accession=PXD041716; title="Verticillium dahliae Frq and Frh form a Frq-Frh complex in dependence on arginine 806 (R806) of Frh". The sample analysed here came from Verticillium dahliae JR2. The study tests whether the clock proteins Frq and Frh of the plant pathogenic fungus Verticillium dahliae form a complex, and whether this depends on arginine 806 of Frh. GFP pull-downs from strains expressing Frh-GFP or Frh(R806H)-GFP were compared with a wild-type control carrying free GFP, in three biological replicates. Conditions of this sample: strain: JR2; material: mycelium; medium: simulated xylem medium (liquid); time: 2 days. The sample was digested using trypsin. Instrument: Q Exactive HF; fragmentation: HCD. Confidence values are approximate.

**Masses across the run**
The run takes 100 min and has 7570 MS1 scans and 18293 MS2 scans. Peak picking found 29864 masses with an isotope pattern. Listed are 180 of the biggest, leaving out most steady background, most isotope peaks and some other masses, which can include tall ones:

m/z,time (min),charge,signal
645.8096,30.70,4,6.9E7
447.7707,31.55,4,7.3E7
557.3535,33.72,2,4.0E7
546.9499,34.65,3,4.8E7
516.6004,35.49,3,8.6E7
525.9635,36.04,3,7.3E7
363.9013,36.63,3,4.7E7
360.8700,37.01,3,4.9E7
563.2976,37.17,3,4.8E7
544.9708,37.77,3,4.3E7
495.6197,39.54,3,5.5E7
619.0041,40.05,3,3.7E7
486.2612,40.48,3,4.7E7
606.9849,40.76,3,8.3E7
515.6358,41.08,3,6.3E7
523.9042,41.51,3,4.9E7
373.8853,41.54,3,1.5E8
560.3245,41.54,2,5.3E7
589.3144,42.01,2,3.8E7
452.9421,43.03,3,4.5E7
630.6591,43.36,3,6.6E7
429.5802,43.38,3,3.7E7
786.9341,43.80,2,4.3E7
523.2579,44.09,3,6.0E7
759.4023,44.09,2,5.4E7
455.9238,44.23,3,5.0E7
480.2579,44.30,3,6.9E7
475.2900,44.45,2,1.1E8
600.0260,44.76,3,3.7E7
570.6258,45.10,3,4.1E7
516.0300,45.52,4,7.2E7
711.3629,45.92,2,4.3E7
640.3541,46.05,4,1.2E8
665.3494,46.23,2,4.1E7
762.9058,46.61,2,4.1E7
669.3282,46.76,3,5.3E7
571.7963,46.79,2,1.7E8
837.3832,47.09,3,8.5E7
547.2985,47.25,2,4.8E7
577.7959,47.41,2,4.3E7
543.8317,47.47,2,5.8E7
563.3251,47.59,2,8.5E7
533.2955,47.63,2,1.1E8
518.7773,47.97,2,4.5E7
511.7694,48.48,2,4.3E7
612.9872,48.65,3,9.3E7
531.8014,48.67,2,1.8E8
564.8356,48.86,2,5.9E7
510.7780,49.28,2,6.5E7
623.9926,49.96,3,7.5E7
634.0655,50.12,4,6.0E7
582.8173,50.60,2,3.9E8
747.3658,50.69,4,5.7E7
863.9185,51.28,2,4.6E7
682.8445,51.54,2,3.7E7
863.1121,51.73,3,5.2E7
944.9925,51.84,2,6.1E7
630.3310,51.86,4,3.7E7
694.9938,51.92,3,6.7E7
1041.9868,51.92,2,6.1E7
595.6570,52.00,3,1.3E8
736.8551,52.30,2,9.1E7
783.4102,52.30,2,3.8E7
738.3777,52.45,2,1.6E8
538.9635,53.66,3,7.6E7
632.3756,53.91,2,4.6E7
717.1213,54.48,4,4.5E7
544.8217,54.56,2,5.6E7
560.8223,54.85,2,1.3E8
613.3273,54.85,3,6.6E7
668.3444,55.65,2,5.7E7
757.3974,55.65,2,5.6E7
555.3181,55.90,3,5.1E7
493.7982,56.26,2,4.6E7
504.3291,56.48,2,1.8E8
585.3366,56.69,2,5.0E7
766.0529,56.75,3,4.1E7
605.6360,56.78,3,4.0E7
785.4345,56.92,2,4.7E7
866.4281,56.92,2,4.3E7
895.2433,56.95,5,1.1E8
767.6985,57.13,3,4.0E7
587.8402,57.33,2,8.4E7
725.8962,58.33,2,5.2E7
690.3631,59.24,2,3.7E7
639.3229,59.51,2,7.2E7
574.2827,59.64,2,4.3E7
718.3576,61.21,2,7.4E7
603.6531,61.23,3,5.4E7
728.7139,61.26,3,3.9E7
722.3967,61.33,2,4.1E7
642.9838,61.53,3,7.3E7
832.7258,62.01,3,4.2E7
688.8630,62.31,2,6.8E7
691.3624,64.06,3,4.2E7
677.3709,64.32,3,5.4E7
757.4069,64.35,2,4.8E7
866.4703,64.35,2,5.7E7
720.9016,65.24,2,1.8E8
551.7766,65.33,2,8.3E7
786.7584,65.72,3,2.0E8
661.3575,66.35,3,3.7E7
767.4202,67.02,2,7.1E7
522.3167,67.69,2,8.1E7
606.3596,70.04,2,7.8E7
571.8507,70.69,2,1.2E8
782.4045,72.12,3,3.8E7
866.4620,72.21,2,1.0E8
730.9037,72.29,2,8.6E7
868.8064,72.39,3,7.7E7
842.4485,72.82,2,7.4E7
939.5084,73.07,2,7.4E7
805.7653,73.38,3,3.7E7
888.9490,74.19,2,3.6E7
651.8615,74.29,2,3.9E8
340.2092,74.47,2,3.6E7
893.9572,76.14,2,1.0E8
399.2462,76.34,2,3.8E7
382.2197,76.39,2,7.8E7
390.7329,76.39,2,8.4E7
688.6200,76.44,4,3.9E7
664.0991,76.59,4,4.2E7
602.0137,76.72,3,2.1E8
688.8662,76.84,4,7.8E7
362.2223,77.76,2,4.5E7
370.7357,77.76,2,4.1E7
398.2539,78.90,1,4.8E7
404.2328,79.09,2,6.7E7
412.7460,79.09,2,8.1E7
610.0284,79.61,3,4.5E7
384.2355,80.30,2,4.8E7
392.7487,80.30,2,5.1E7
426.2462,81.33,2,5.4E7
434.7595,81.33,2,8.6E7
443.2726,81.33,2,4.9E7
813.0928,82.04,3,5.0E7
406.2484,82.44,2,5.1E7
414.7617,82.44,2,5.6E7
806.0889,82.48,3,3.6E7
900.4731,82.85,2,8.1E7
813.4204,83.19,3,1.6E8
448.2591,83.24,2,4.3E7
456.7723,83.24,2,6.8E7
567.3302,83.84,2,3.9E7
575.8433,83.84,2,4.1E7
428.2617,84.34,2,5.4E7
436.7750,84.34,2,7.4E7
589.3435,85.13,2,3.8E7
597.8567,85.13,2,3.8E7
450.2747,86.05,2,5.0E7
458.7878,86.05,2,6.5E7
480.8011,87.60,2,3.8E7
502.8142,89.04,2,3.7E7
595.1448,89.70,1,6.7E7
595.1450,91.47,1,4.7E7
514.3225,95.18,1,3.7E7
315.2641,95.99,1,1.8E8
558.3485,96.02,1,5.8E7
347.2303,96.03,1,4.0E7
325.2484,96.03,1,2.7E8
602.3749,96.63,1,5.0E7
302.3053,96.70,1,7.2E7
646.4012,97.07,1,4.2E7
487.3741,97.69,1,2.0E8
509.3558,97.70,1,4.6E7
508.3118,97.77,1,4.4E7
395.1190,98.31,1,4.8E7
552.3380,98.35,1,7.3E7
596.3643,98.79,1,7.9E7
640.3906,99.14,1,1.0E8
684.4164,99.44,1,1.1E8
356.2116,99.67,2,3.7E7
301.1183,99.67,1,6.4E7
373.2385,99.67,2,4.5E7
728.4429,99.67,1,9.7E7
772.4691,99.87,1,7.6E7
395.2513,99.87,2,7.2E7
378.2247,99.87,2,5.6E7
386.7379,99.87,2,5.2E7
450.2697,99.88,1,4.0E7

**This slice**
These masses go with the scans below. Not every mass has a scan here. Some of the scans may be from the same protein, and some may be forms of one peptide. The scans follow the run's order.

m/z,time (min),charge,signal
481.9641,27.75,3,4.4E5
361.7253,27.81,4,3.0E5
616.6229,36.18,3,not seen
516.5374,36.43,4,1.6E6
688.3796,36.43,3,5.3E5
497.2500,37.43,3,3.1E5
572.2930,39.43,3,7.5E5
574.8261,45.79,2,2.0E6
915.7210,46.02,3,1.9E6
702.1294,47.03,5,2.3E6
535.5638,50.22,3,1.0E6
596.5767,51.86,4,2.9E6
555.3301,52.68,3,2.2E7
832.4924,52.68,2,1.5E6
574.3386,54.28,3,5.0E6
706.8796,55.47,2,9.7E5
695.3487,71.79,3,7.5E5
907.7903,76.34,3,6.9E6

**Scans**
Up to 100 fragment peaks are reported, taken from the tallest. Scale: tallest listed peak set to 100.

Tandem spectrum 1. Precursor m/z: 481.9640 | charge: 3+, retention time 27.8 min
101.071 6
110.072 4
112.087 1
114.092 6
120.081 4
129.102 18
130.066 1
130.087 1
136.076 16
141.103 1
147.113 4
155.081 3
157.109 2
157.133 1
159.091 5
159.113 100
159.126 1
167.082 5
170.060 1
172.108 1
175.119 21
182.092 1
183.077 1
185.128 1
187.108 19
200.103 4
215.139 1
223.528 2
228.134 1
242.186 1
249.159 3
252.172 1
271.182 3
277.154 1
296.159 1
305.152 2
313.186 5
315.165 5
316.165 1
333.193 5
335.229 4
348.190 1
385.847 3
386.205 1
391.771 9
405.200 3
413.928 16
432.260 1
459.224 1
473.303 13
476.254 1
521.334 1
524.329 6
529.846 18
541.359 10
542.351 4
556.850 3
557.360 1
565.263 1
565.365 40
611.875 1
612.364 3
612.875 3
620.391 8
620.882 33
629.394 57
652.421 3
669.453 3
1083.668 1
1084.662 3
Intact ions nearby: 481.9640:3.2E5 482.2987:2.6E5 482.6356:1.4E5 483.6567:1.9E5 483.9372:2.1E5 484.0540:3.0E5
Peak annotations: 101.071: imm(Q), 112.087: imm(R-NH3), 136.076: imm(Y), 157.109: y(1)-H2O, 157.133: int AL-CO, 159.113: a(2), 172.108: int QA-CO, 175.119: y(1), 185.128: int AL, 187.108: b(2), 200.103: int QA, 228.134: int VQ, 242.186: int LK, 249.159: int LY-CO, 271.182: y(4) 2+, 277.154: int LY, 313.186: int QAL, 315.165: b(3), 335.229: y(5) 2+, 348.190: int ALY, 386.205: b(4), 391.771: y(6) 2+, 473.303: y(7) 2+, 476.254: int QALY, 521.334: y(8)-NH3 2+, 524.329: y(4)-NH3, 529.846: y(8) 2+, 541.359: y(4), 556.850: y(9)-NH3 2+, 565.365: y(9) 2+, 620.882: y(10)-NH3 2+, 629.394: y(10) 2+, 652.421: y(5)-NH3, 669.453: y(5)
Matches:
- SVQALYLKPLRR 99%
From: Small ribosomal subunit protein uS10m (VDGE_06601, A0A444RVL1)

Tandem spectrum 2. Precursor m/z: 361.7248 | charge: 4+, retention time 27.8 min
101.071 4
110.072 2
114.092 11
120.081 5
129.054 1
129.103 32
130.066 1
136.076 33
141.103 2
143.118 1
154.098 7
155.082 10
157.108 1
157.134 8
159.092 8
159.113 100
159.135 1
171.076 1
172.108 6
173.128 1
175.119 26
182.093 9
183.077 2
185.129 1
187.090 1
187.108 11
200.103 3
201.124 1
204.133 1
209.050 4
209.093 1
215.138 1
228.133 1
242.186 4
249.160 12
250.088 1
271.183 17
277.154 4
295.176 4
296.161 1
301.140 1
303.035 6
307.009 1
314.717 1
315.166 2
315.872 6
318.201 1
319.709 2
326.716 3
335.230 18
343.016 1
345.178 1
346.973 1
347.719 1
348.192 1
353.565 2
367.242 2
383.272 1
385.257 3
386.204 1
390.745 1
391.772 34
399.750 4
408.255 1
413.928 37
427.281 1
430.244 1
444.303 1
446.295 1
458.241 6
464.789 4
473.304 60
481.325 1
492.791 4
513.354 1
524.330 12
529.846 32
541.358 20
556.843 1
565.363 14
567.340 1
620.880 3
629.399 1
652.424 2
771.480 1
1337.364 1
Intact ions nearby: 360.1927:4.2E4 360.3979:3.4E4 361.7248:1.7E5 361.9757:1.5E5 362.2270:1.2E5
The same neutral mass as scan 1, in a different charge state and at about the same time. Recurring here: that scan's y(4), y(4) 2+, y(5) 2+, y(6) 2+, y(7) 2+, y(8) 2+, y(9) 2+ and y(10) 2+.
Peak annotations: 101.071: imm(Q), 136.076: imm(Y), 157.108: y(1)-H2O, 157.134: int AL-CO, 159.113: a(2), 172.108: int QA-CO, 175.119: y(1), 185.129: int AL, 187.108: b(2), 200.103: int QA, 228.133: int VQ, 242.186: int LK, 249.160: int LY-CO, 271.183: y(4) 2+, 277.154: int LY, 315.166: b(3), 315.872: y(7) 3+, 326.716: y(5)-NH3 2+, 335.230: y(5) 2+, 348.192: int ALY, 353.565: y(8) 3+, 386.204: b(4), 391.772: y(6) 2+, 427.281: y(3)-NH3, 444.303: y(3), 464.789: y(7)-NH3 2+, 473.304: y(7) 2+, 524.330: y(4)-NH3, 529.846: y(8) 2+, 541.358: y(4), 565.363: y(9) 2+, 620.880: y(10)-NH3 2+, 629.399: y(10) 2+, 652.424: y(5)-NH3
Matches:
- SVQALYLKPLRR 99%
From: Small ribosomal subunit protein uS10m (VDGE_06601, A0A444RVL1)

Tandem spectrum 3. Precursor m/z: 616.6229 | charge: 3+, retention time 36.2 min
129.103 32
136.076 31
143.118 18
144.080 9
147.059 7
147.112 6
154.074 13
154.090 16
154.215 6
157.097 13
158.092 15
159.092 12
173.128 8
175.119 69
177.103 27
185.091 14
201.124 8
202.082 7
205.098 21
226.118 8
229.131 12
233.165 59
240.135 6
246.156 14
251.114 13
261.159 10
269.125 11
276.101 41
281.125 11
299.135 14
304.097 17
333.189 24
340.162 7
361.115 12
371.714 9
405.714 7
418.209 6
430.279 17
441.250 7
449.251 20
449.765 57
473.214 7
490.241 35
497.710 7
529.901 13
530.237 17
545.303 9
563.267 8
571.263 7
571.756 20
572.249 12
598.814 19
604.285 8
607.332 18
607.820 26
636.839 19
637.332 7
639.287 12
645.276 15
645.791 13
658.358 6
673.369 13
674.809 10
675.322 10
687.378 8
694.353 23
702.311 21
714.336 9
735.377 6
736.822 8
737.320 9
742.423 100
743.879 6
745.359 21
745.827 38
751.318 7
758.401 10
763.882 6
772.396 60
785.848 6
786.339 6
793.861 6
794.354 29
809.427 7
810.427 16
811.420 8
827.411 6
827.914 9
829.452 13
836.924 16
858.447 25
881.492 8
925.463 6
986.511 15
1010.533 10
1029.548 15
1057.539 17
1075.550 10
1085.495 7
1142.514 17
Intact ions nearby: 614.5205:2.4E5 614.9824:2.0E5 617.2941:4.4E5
Peak annotations: 158.092: y(1)-NH3, 175.119: y(1), 229.131: y(2)-NH3, 233.165: a(2), 246.156: y(2), 261.159: b(2), 281.125: int PSN-H2O, 299.135: int PSN, 405.714: y(7) 2+, 430.279: y(4), 529.901: y(14) 3+, 530.237: y(14) 3+ iso1, 545.303: y(5), 571.756: y(10) 2+, 645.276: y(11) 2+, 673.369: y(6), 702.311: y(12) 2+, 736.822: y(13)-H2O 2+, 737.320: y(13)-NH3 2+, 745.359: b(7)-H2O, 745.827: y(13) 2+, 785.848: y(14)-NH3 2+, 794.354: y(14) 2+, 810.427: y(7), 925.463: y(8), 1085.495: y(9), 1142.514: y(10)
Matches:
- FIPSNFGC[Carbamidomethyl]DHQN[Deamidated]ALAR 98%
From: NmrA-like domain-containing protein (BJF96_g5668, A0AA45ALQ7)

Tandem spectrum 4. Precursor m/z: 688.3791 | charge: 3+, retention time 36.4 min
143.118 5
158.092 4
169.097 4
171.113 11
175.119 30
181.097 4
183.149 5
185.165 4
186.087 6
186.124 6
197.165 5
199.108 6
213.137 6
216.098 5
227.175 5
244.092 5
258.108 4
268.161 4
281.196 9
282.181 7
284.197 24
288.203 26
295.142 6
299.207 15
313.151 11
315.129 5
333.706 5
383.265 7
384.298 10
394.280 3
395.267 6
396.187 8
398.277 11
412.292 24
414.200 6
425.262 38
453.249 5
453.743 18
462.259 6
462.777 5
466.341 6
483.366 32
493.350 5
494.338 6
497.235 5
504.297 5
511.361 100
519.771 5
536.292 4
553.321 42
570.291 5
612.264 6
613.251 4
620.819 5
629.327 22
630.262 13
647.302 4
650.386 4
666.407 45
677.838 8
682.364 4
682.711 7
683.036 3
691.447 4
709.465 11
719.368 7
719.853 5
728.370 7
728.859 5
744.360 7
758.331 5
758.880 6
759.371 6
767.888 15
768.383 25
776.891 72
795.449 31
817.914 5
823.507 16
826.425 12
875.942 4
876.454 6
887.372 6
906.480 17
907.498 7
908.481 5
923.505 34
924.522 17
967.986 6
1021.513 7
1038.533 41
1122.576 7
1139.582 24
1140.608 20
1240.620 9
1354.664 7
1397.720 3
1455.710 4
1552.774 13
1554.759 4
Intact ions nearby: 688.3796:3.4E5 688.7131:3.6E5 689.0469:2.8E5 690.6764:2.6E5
Peak annotations: 143.118: int GL-CO, 158.092: y(1)-NH3, 169.097: b(2)-NH3, 171.113: int GL, 175.119: y(1), 181.097: int PT-H2O, 186.124: b(2), 199.108: int PT, 213.137: y(3) 2+, 216.098: int TN, 227.175: int LL, 244.092: int DQ, 258.108: int QE, 281.196: b(3)-H2O, 282.181: b(3)-NH3, 284.197: int GLL, 288.203: y(2), 295.142: int PTN-H2O, 299.207: b(3), 313.151: int PTN, 333.706: y(5) 2+, 383.265: int GLLV, 384.298: a(4), 394.280: b(4)-H2O, 395.267: b(4)-NH3, 412.292: b(4), 414.200: int PTNT, 425.262: y(3), 453.249: y(7)-H2O 2+, 453.743: y(7)-NH3 2+, 462.259: y(7) 2+, 462.777: b(9) 2+, 483.366: a(5), 493.350: b(5)-H2O, 494.338: b(5)-NH3, 504.297: b(10)-H2O 2+, 511.361: b(5), 519.771: y(8) 2+, 536.292: y(4)-NH3, 553.321: y(4), 570.291: y(9) 2+, 620.819: y(10) 2+, 666.407: y(5), 677.838: y(11) 2+, 682.711: p-NH3 3+, 691.447: b(7)-H2O, 709.465: b(7), 719.368: y(12)-H2O 2+, 719.853: y(12)-NH3 2+, 728.370: y(12) 2+, 767.888: y(13)-H2O 2+, 768.383: y(13)-NH3 2+, 776.891: y(13) 2+, 795.449: y(6), 817.914: y(14)-NH3 2+, 823.507: b(8), 826.425: y(14) 2+, 906.480: y(7)-NH3, 923.505: y(7), 1021.513: y(8)-NH3, 1038.533: y(8), 1139.582: y(9), 1240.620: y(10), 1354.664: y(11), 1397.720: b(13), 1455.710: y(12), 1552.774: y(13)
Matches:
- KGLLVPTNTTDQELQHLR 99%
From: Eukaryotic translation initiation factor 6 (TIF6, A0A2J8C5M1)

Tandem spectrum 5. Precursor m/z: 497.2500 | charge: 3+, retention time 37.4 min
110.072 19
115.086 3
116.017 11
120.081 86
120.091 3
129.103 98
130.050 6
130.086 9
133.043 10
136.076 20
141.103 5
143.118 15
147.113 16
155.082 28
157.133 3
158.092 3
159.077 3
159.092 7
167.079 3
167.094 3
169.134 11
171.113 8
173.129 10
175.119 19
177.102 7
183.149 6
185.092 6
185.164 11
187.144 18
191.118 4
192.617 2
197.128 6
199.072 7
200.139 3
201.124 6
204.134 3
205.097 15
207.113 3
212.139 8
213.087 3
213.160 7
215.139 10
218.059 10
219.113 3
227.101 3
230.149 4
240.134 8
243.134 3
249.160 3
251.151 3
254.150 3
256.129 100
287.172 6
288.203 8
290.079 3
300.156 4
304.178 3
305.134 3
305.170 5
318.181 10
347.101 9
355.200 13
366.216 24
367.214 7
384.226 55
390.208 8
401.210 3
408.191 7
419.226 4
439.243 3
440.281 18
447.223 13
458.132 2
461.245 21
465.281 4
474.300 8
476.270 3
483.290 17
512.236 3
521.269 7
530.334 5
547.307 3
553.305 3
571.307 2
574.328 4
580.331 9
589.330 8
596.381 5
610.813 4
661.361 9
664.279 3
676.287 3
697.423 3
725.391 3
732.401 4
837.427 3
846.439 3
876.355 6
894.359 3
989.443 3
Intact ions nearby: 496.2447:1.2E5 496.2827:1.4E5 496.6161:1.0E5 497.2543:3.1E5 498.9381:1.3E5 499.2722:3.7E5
Peak annotations: no assignments
Matches: unidentified

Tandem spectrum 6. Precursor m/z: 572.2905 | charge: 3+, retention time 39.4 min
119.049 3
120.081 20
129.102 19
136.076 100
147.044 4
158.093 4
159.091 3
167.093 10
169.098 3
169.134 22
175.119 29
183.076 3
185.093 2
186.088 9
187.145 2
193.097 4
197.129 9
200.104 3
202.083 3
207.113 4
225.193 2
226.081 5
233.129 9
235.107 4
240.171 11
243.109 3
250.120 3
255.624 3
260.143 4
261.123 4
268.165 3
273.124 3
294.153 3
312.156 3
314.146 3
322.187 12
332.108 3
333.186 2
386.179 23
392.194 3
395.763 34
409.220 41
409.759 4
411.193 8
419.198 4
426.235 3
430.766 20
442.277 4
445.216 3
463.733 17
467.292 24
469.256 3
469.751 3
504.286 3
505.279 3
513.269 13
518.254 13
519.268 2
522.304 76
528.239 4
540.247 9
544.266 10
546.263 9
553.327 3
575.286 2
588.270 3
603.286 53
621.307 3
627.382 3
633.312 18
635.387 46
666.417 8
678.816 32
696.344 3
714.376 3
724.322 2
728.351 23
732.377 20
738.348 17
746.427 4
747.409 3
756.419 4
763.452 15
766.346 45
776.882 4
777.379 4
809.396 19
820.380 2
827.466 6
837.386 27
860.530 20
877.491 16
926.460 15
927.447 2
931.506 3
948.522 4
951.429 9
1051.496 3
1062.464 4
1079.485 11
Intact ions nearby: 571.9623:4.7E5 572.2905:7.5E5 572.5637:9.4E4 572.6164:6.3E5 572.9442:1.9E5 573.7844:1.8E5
Peak annotations: 120.081: imm(F), 136.076: imm(Y), 158.093: y(1)-NH3, 175.119: y(1), 186.088: int AN, 202.083: int SN, 207.113: int YA-CO, 235.107: int YA, 243.109: int NQ, 314.146: int ANQ, 322.187: y(2), 392.194: y(3)-NH3, 409.220: y(3), 419.198: b(8) 2+, 445.216: b(4), 505.279: y(4)-NH3, 522.304: y(4), 540.247: b(10) 2+, 546.263: b(5), 575.286: a(6), 588.270: b(11)-NH3 2+, 603.286: b(6), 635.387: y(5), 738.348: a(7), 746.427: y(6)-NH3, 763.452: y(6), 766.346: b(7), 809.396: a(8), 837.386: b(8), 877.491: y(7), 931.506: y(8)-NH3, 948.522: y(8), 951.429: b(9), 1051.496: a(10), 1062.464: b(10)-NH3, 1079.485: b(10)
Matches:
- RSNSTGYANQLLSFR via the M+1 peak 99%
From: Hyaluronan/mRNA-binding protein domain-containing protein (BJF96_g7275, A0AA44WDG0)

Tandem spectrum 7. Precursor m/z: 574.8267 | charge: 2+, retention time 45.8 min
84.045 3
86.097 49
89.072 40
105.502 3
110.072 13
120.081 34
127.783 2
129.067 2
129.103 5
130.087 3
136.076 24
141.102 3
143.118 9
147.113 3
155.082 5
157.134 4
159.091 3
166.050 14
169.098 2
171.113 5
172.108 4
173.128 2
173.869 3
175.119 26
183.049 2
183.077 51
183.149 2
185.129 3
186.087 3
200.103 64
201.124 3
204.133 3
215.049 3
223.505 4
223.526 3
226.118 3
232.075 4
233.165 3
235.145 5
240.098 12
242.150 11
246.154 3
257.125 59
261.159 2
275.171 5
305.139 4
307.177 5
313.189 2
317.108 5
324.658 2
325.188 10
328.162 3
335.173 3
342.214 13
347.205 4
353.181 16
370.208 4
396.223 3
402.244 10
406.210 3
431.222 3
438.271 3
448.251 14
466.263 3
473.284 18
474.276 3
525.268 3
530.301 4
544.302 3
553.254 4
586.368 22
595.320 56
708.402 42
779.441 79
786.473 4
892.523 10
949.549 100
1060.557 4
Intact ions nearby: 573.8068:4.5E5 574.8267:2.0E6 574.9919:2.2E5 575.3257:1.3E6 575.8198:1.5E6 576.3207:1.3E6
Peak annotations: 84.045: imm(Q-NH3), 86.097: imm(L/I), 120.081: imm(F), 143.118: int GL-CO, 157.134: int LA-CO, 171.113: int GL, 172.108: a(2), 175.119: y(1), 183.077: b(2)-NH3, 185.129: int LA, 186.087: int QG, 200.103: b(2), 233.165: int IF-CO, 240.098: b(3)-NH3, 242.150: int GLA, 246.154: y(2), 257.125: b(3), 261.159: int IF, 342.214: a(4), 347.205: y(3), 353.181: b(4)-NH3, 370.208: b(4), 431.222: y(4)-NH3, 448.251: y(4), 530.301: y(10)-H2O 2+, 595.320: y(5), 708.402: y(6), 779.441: y(7), 892.523: y(8), 949.549: y(9)
Matches:
- AQGLAIFTTAR 99%
From: Ysc84 actin-binding domain-containing protein (BJF96_g4041, A0A2J8C6X9)

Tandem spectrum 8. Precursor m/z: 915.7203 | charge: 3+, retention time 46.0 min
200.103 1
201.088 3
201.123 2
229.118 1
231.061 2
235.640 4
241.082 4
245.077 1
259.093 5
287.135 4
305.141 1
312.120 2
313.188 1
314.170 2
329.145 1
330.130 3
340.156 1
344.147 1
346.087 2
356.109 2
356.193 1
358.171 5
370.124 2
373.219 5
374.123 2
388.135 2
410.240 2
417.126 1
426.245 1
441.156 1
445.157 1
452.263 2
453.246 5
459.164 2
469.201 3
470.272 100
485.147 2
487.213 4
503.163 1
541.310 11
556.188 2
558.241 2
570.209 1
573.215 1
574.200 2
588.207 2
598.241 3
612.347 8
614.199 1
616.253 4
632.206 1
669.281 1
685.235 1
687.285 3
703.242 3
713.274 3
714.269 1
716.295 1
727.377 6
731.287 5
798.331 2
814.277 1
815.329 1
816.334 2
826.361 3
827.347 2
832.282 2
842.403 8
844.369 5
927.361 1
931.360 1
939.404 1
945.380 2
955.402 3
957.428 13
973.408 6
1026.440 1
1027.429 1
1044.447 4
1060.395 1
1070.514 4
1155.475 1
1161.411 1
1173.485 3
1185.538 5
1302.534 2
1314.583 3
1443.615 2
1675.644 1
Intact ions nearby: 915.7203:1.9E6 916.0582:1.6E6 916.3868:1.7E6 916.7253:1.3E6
Peak annotations: 200.103: int AQ, 201.088: int AE, 201.123: int DL-CO, 229.118: int DL, 231.061: int DD, 235.640: y(4) 2+, 241.082: int EE-H2O, 245.077: int ED, 259.093: int EE, 287.135: b(3), 312.120: int AEE-H2O, 314.170: int LEA, 329.145: int QAE, 330.130: int AEE, 344.147: int DLD, 346.087: int DDD, 356.109: int EED-H2O, 356.193: y(3)-NH3, 358.171: b(4), 370.124: int EEE-H2O, 373.219: y(3), 374.123: int EED, 388.135: int EEE, 417.126: int DDDA, 445.157: int AEED, 452.263: y(4)-H2O, 453.246: y(4)-NH3, 469.201: b(5)-H2O, 470.272: y(4), 487.213: b(5), 503.163: int EEED, 541.310: y(5), 598.241: b(6)-H2O, 612.347: y(6), 616.253: b(6), 713.274: b(7)-H2O, 727.377: y(7), 731.287: b(7), 826.361: b(8)-H2O, 827.347: b(8)-NH3, 842.403: y(8), 844.369: b(8), 955.402: b(9)-H2O, 957.428: y(9), 973.408: b(9), 1026.440: b(10)-H2O, 1027.429: b(10)-NH3, 1044.447: b(10), 1070.514: y(10), 1155.475: b(11)-H2O, 1173.485: b(11), 1185.538: y(11), 1302.534: b(12), 1314.583: y(12), 1443.615: y(13), 1675.644: b(15)
Matches:
- SAQAEEDLEAEEEEDLDDDAAPPTR 99%
From: Mitochondrial acidic protein MAM33 (BJF96_g5772, A0A2J8C1J4)

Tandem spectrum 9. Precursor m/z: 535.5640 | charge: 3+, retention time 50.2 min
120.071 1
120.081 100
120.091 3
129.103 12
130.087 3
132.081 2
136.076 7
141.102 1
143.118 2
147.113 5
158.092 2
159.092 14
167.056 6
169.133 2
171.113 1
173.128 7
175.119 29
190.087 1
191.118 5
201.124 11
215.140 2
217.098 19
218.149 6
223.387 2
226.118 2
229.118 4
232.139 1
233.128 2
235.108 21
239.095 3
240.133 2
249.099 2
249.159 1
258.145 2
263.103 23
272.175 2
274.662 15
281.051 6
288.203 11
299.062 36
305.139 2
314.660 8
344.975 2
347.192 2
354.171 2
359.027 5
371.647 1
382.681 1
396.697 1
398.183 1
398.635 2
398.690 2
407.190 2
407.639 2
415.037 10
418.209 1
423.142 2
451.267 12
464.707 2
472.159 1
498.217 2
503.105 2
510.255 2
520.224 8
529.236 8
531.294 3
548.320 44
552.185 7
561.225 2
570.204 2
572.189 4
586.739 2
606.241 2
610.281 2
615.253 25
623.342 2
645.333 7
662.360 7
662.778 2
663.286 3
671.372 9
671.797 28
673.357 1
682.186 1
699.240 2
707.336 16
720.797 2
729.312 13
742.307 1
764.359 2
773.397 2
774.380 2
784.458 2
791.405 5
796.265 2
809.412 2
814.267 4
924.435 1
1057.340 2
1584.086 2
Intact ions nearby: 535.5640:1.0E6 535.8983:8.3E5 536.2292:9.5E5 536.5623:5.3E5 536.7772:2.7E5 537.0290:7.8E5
Peak annotations: 120.081: imm(F), 136.076: imm(Y), 143.118: int IG-CO, 158.092: y(1)-NH3, 171.113: int IG, 175.119: y(1), 201.124: int DI-CO, 229.118: int DI, 235.108: a(2), 263.103: b(2), 274.662: y(4) 2+, 288.203: y(2), 451.267: y(3), 464.707: y(7) 2+, 520.224: y(8)-H2O 2+, 529.236: y(8) 2+, 531.294: y(4)-NH3, 548.320: y(4), 586.739: y(9) 2+, 615.253: y(10) 2+, 645.333: y(5)-NH3, 662.360: y(5), 663.286: y(11)-NH3 2+, 671.797: y(11) 2+, 720.797: y(12)-NH3 2+, 729.312: y(12) 2+, 773.397: y(6)-H2O, 774.380: y(6)-NH3, 791.405: y(6)
Matches:
- FDIGDEDENPYIR plus a sodium ion in place of a proton (+21.982 Da), site not determined 90%
From: DJ-1/PfpI domain-containing protein (BJF96_g2356, A0AA45APF2)

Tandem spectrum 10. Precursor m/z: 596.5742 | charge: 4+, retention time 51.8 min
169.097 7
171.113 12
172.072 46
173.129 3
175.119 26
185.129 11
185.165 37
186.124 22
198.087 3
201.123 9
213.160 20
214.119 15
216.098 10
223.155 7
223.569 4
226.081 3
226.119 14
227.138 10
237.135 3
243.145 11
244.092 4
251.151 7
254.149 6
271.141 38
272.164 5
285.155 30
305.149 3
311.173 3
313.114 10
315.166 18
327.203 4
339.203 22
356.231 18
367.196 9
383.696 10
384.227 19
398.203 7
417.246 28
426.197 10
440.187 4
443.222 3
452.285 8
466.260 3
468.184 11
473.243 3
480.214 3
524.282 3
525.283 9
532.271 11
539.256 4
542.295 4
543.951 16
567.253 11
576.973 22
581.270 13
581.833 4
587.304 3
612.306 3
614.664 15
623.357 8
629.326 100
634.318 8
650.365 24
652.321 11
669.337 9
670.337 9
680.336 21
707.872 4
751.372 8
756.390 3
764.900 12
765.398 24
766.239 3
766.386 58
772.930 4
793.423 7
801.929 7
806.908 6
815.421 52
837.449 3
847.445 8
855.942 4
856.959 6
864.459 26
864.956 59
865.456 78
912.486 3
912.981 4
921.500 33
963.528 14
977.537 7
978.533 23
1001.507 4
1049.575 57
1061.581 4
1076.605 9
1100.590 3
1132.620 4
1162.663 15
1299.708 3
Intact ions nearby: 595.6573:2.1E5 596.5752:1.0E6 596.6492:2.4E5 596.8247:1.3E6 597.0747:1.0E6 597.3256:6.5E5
Peak annotations: 171.113: int LG, 172.072: int GN, 173.129: int VT-CO, 175.119: y(1), 185.129: int AL, 185.165: int VI-CO, 186.124: int NV-CO, 198.087: int TN-H2O, 201.123: int VT, 213.160: int VI, 214.119: int NV, 216.098: int TN, 223.155: int HI-CO, 237.135: int VH, 251.151: int HI, 254.149: b(3)-H2O, 271.141: int GNV, 272.164: b(3), 285.155: int LGN, 311.173: b(4)-H2O, 315.166: y(5) 2+, 327.203: int NVI, 383.696: y(6) 2+, 384.227: int LGNV, 417.246: y(3), 426.197: b(5)-NH3, 443.222: b(5), 468.184: int TNDH, 524.282: b(6)-H2O, 525.283: y(9) 2+, 532.271: y(4), 542.295: b(6), 543.951: y(14) 3+, 576.973: y(15) 3+, 581.833: y(10) 2+, 612.306: y(5)-NH3, 614.664: y(16) 3+, 629.326: y(5), 650.365: y(11) 2+, 707.872: y(12) 2+, 756.390: y(13)-NH3 2+, 764.900: y(13) 2+, 766.386: y(6), 806.908: y(14)-NH3 2+, 815.421: y(14) 2+, 847.445: y(7)-H2O, 855.942: y(15)-H2O 2+, 864.956: y(15) 2+, 865.456: y(7), 912.486: y(16)-H2O 2+, 912.981: y(16)-NH3 2+, 921.500: y(16) 2+, 978.533: y(8), 1049.575: y(9), 1162.663: y(10), 1299.708: y(11)
Matches:
- SALGNVIVTNDHIALVHPDIER 99%
From: Eukaryotic translation initiation factor 6 (TIF6, A0A2J8C5M1)

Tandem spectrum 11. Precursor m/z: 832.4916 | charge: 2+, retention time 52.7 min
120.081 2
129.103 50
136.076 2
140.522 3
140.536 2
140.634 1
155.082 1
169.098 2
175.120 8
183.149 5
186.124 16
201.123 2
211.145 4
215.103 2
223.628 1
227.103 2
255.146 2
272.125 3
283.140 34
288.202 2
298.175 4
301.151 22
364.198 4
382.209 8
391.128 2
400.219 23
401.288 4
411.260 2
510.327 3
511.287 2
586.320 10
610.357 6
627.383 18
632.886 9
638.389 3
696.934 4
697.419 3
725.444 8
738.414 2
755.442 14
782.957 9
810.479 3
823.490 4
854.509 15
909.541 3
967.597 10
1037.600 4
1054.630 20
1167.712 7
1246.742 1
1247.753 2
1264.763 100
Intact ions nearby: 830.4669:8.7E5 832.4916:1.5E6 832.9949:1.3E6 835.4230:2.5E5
Peak annotations: 175.120: y(1), 183.149: int PL-CO, 186.124: int GK, 201.123: int LS, 211.145: int PL, 215.103: b(2), 227.103: int PE, 272.125: b(3), 288.202: y(2), 298.175: int PLS, 301.151: int N[Deamidated]GK, 382.209: b(4)-H2O, 400.219: b(4), 401.288: y(3), 411.260: int PLSL, 510.327: int PLSLV, 610.357: b(6), 627.383: y(5), 632.886: y(11) 2+, 638.389: int PLSLVQ, 696.934: y(12) 2+, 725.444: y(13) 2+, 738.414: y(6)-NH3, 755.442: y(6), 782.957: y(14) 2+, 810.479: b(8), 823.490: p-H2O 2+, 854.509: y(7), 909.541: b(9), 967.597: y(8), 1037.600: b(10), 1054.630: y(9), 1167.712: y(10), 1246.742: y(11)-H2O, 1264.763: y(11)
Matches:
- VN[Deamidated]GKPLSLVQPEILR 99%
From: 40S ribosomal protein S16 (BJF96_g1881, A0A2J8CCU4)

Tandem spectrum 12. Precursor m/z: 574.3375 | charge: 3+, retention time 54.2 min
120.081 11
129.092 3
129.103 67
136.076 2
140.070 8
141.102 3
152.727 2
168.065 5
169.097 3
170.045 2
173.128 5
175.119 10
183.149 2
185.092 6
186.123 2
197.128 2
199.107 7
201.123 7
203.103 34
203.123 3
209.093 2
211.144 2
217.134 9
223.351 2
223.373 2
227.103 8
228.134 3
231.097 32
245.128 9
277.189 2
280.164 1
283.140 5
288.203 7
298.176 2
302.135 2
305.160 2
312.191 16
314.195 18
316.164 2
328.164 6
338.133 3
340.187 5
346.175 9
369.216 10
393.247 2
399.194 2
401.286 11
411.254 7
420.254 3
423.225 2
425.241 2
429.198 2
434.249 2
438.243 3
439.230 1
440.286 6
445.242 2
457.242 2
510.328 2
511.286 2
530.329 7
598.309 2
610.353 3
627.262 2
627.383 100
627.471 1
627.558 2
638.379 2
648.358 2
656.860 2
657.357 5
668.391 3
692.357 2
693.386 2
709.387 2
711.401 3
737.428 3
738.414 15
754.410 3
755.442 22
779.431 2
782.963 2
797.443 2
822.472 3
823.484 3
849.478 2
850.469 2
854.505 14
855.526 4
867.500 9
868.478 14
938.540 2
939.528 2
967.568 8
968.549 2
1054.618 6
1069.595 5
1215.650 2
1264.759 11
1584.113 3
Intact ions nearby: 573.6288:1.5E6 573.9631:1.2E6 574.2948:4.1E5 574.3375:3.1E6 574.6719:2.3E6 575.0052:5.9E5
Against scan 11, the neutral mass is about 57.02 Da heavier. The peaks in common include scan 11's y(1), y(2), y(3), y(5), y(6), y(7), y(9) and y(11). Shifted by that mass: that scan's b(4) to 457.242, b(8) to 867.500.
Peak annotations: 175.119: y(1), 186.123: a(2), 280.164: int PLS-H2O, 288.203: y(2), 298.176: int PLS, 314.195: y(5) 2+, 340.187: int PEI, 369.216: y(6)-H2O 2+, 401.286: y(3), 425.241: b(8)-H2O 2+, 434.249: b(8) 2+, 439.230: b(4)-H2O, 457.242: b(4), 510.328: int PLSLV, 530.329: y(4), 610.353: y(5)-NH3, 627.383: y(5), 737.428: y(6)-H2O, 738.414: y(6)-NH3, 754.410: b(7), 755.442: y(6), 849.478: b(8)-H2O, 850.469: b(8)-NH3, 854.505: y(7), 867.500: b(8), 1054.618: y(9), 1264.759: y(11)
Matches:
- VNGK[Carboxymethyl]PLSLVQPEILR 65%
- something unlisted 35%
From: 40S ribosomal protein S16 (BJF96_g1881, A0A2J8CCU4), if the peptide is right

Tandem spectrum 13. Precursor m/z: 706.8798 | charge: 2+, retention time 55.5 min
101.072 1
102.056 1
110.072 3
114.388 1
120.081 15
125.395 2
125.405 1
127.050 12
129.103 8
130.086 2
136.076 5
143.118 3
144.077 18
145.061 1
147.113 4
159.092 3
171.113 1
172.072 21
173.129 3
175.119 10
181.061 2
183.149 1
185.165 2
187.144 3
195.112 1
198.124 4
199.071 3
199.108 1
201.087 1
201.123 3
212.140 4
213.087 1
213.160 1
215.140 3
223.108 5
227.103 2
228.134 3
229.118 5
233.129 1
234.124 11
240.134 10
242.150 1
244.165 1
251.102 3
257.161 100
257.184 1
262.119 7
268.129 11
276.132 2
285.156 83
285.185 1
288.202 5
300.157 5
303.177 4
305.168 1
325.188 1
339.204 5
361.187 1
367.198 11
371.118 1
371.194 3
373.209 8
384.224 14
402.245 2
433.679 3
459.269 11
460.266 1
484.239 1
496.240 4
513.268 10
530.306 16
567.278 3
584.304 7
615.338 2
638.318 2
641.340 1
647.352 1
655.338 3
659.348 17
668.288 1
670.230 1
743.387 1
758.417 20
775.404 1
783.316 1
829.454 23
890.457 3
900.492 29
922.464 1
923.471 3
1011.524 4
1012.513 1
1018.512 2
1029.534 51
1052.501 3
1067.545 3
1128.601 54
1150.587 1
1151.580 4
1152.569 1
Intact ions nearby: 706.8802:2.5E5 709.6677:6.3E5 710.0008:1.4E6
Peak annotations: 101.072: imm(Q), 102.056: imm(E), 143.118: int AV-CO, 144.077: a(1), 171.113: int AV, 172.072: b(1), 175.119: y(1), 185.165: int LV-CO, 201.087: int EA, 201.123: int VE-CO, 213.160: int LV, 228.134: int VQ, 229.118: int VE, 242.150: int AAV, 257.161: a(2), 268.129: b(2)-NH3, 285.156: b(2), 300.157: int VEA, 303.177: y(2), 367.198: b(3)-NH3, 371.194: int VEAA, 384.224: b(3), 402.245: y(3), 459.269: y(4), 496.240: b(4)-NH3, 513.268: b(4), 530.306: y(5), 567.278: b(5)-NH3, 584.304: b(5), 638.318: b(6)-NH3, 641.340: y(6)-H2O, 655.338: b(6), 659.348: y(6), 758.417: y(7), 829.454: y(8), 900.492: y(9), 1012.513: y(10)-NH3, 1029.534: y(10), 1128.601: y(11)
Matches:
- [Carbamidomethyl]-NLVEAAVEAGVQR 65%
- something unlisted 35%
From: NmrA-like domain-containing protein (BJF96_g5668, A0AA45ALQ7), if the peptide is right

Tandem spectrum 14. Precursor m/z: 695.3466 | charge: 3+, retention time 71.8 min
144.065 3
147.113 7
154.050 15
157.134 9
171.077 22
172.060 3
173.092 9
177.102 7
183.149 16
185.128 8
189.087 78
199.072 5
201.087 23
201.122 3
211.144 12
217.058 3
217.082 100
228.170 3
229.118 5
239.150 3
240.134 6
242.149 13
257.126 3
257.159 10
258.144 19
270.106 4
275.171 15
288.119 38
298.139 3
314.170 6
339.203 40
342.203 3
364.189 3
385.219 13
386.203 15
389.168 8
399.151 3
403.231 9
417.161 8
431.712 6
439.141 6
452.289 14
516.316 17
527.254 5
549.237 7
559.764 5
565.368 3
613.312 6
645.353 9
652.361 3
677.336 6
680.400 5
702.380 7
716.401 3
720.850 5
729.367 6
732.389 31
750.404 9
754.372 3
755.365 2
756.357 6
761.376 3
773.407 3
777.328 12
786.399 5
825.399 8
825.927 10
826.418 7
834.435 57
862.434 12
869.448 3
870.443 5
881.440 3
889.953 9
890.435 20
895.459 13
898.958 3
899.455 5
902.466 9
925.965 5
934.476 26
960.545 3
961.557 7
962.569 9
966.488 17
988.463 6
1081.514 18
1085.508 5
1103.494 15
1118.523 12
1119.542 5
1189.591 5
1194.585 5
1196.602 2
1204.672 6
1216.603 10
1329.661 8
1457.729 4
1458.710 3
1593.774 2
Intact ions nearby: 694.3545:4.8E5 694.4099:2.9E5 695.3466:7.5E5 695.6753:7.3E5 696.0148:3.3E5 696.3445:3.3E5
Peak annotations: 147.113: y(1), 173.092: int EA-CO, 183.149: int PL-CO, 189.087: a(2), 199.072: b(2)-H2O, 201.087: int EA, 211.144: int PL, 217.082: b(2), 242.149: int LQ, 257.126: int QQ, 257.159: y(2)-H2O, 258.144: y(2)-NH3, 270.106: b(3)-H2O, 275.171: y(2), 288.119: b(3), 298.139: int AEP, 339.203: int PLQ, 385.219: y(3)-H2O, 386.203: y(3)-NH3, 389.168: a(4), 399.151: b(4)-H2O, 403.231: y(3), 417.161: b(4), 452.289: int PLQL, 516.316: y(4), 565.368: int PLQLI, 645.353: y(5), 702.380: int PLQLID[Cation:Na], 720.850: y(12)-NH3 2+, 729.367: y(12) 2+, 732.389: y(6), 755.365: b(7), 825.927: y(14)-NH3 2+, 834.435: y(14) 2+, 889.953: y(15)-H2O 2+, 890.435: y(15)-NH3 2+, 895.459: y(7), 898.958: y(15) 2+, 899.455: y(15) 2+ iso1, 925.965: y(16)-NH3 2+, 934.476: y(16) 2+, 966.488: y(8), 1103.494: y(9), 1118.523: b(10), 1329.661: y(11), 1457.729: y(12)
Matches:
- SEAEPLQLIDAYSELQQK plus a sodium ion in place of a proton (+21.982 Da), site not determined 90%
From: DJ-1/PfpI domain-containing protein (BJF96_g2356, A0AA45APF2)

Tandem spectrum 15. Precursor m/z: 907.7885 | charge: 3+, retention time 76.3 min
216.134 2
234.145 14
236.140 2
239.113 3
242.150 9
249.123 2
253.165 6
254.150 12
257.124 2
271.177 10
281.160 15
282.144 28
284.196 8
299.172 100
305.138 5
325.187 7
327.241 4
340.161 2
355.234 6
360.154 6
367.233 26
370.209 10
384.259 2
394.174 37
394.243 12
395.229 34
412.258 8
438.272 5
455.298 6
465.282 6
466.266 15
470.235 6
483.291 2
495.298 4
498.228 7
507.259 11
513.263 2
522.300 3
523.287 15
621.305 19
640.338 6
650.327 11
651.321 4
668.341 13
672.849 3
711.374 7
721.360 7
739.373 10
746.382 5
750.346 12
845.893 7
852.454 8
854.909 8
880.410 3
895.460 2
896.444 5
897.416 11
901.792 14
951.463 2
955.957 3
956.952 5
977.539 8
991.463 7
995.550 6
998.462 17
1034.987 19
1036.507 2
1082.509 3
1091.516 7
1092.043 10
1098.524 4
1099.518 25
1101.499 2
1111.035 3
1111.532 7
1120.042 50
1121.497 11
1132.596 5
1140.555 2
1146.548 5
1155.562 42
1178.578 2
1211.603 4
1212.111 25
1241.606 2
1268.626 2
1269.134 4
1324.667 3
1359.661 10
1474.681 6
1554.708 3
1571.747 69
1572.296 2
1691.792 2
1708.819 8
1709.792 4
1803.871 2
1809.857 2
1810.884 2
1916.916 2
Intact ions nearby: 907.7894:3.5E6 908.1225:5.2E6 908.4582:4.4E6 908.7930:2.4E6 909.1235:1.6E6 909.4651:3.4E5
Peak annotations: 216.134: y(2)-H2O, 234.145: y(2), 239.113: int TH, 242.150: int LAG, 249.123: int TF, 271.177: a(3), 281.160: b(3)-H2O, 282.144: b(3)-NH3, 284.196: int GIL, 299.172: b(3), 340.161: int TTH, 355.234: int GILA, 360.154: int PDF, 384.259: a(4), 394.174: y(3), 394.243: b(4)-H2O, 395.229: b(4)-NH3, 412.258: b(4), 455.298: a(5), 465.282: b(5)-H2O, 466.266: b(5)-NH3, 483.291: b(5), 507.259: y(4), 522.300: b(6)-H2O, 523.287: b(6)-NH3, 621.305: y(5), 672.849: b(14)-H2O 2+, 746.382: b(15)-H2O 2+, 750.346: y(6), 845.893: y(14)-H2O 2+, 854.909: y(14) 2+, 897.416: y(7), 901.792: p-H2O 3+, 955.957: y(16) 2+, 991.463: y(17) 2+, 995.550: b(11)-H2O, 998.462: y(8), 1034.987: y(18) 2+, 1082.509: y(19)-H2O 2+, 1091.516: y(19) 2+, 1099.518: y(9), 1111.035: y(20)-H2O 2+, 1111.532: y(20)-NH3 2+, 1120.042: y(20) 2+, 1132.596: b(12)-H2O, 1146.548: y(21)-H2O 2+, 1155.562: y(21) 2+, 1212.111: y(22) 2+, 1268.626: y(23) 2+, 1269.134: y(23) 2+ iso1, 1359.661: y(11), 1474.681: y(12), 1554.708: y(13)-NH3, 1571.747: y(13), 1691.792: y(14)-NH3, 1708.819: y(14), 1809.857: y(15)
Matches:
- QGILAGLSATTHPDFLTTFENLC[Carbamidomethyl]SK 99%
From: DJ-1/PfpI domain-containing protein (BJF96_g2356, A0AA45APF2)

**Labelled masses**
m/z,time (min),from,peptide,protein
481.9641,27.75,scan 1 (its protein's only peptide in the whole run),SVQALYLKPLRR,Small ribosomal subunit protein uS10m (A0A444RVL1) (rests on one peptide)
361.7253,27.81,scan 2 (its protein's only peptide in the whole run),SVQALYLKPLRR,Small ribosomal subunit protein uS10m (A0A444RVL1) (rests on one peptide)
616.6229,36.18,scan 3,FIPSNFGC[Carbamidomethyl]DHQN[Deamidated]ALAR,NmrA-like domain-containing protein (A0AA45ALQ7)
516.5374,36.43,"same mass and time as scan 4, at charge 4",KGLLVPTNTTDQELQHLR,TIF6
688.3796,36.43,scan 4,KGLLVPTNTTDQELQHLR,TIF6
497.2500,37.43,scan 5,unknown,-
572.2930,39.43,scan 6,RSNSTGYANQLLSFR via the M+1 peak,Hyaluronan/mRNA-binding protein domain-containing protein (A0AA44WDG0)
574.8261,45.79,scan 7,AQGLAIFTTAR,Ysc84 actin-binding domain-containing protein (A0A2J8C6X9)
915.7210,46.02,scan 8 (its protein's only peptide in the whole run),SAQAEEDLEAEEEEDLDDDAAPPTR,Mitochondrial acidic protein MAM33 (A0A2J8C1J4) (rests on one peptide)
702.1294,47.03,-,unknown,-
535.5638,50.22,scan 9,FDIGDEDENPYIR with a sodium ion in place of a proton (+21.982 Da) (unlocalised),DJ-1/PfpI domain-containing protein (A0AA45APF2)
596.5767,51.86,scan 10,SALGNVIVTNDHIALVHPDIER,TIF6
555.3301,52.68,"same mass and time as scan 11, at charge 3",VN[Deamidated]GKPLSLVQPEILR,40S ribosomal protein S16 (A0A2J8CCU4)
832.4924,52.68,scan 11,VN[Deamidated]GKPLSLVQPEILR,40S ribosomal protein S16 (A0A2J8CCU4)
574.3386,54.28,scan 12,VNGK[Carboxymethyl]PLSLVQPEILR (uncertain),"40S ribosomal protein S16 (A0A2J8CCU4), if the peptide is right"
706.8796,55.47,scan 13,[Carbamidomethyl]-NLVEAAVEAGVQR (uncertain),"NmrA-like domain-containing protein (A0AA45ALQ7), if the peptide is right"
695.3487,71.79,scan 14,SEAEPLQLIDAYSELQQK + a sodium ion in place of a proton (+21.982 Da) (site open),DJ-1/PfpI domain-containing protein (A0AA45APF2)
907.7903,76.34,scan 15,QGILAGLSATTHPDFLTTFENLC[Carbamidomethyl]SK,DJ-1/PfpI domain-containing protein (A0AA45APF2)

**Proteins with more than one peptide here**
- Scans 4 and 10: 2 peptides of Eukaryotic translation initiation factor 6 (TIF6, A0A2J8C5M1). These scans cover residues 68-85 and 102-123 of its 246 residues.
- Scans 9, 14 and 15: 3 peptides of DJ-1/PfpI domain-containing protein (BJF96_g2356, A0AA45APF2). These scans cover residues 100-117, 138-162 and 187-199 of its 288 residues.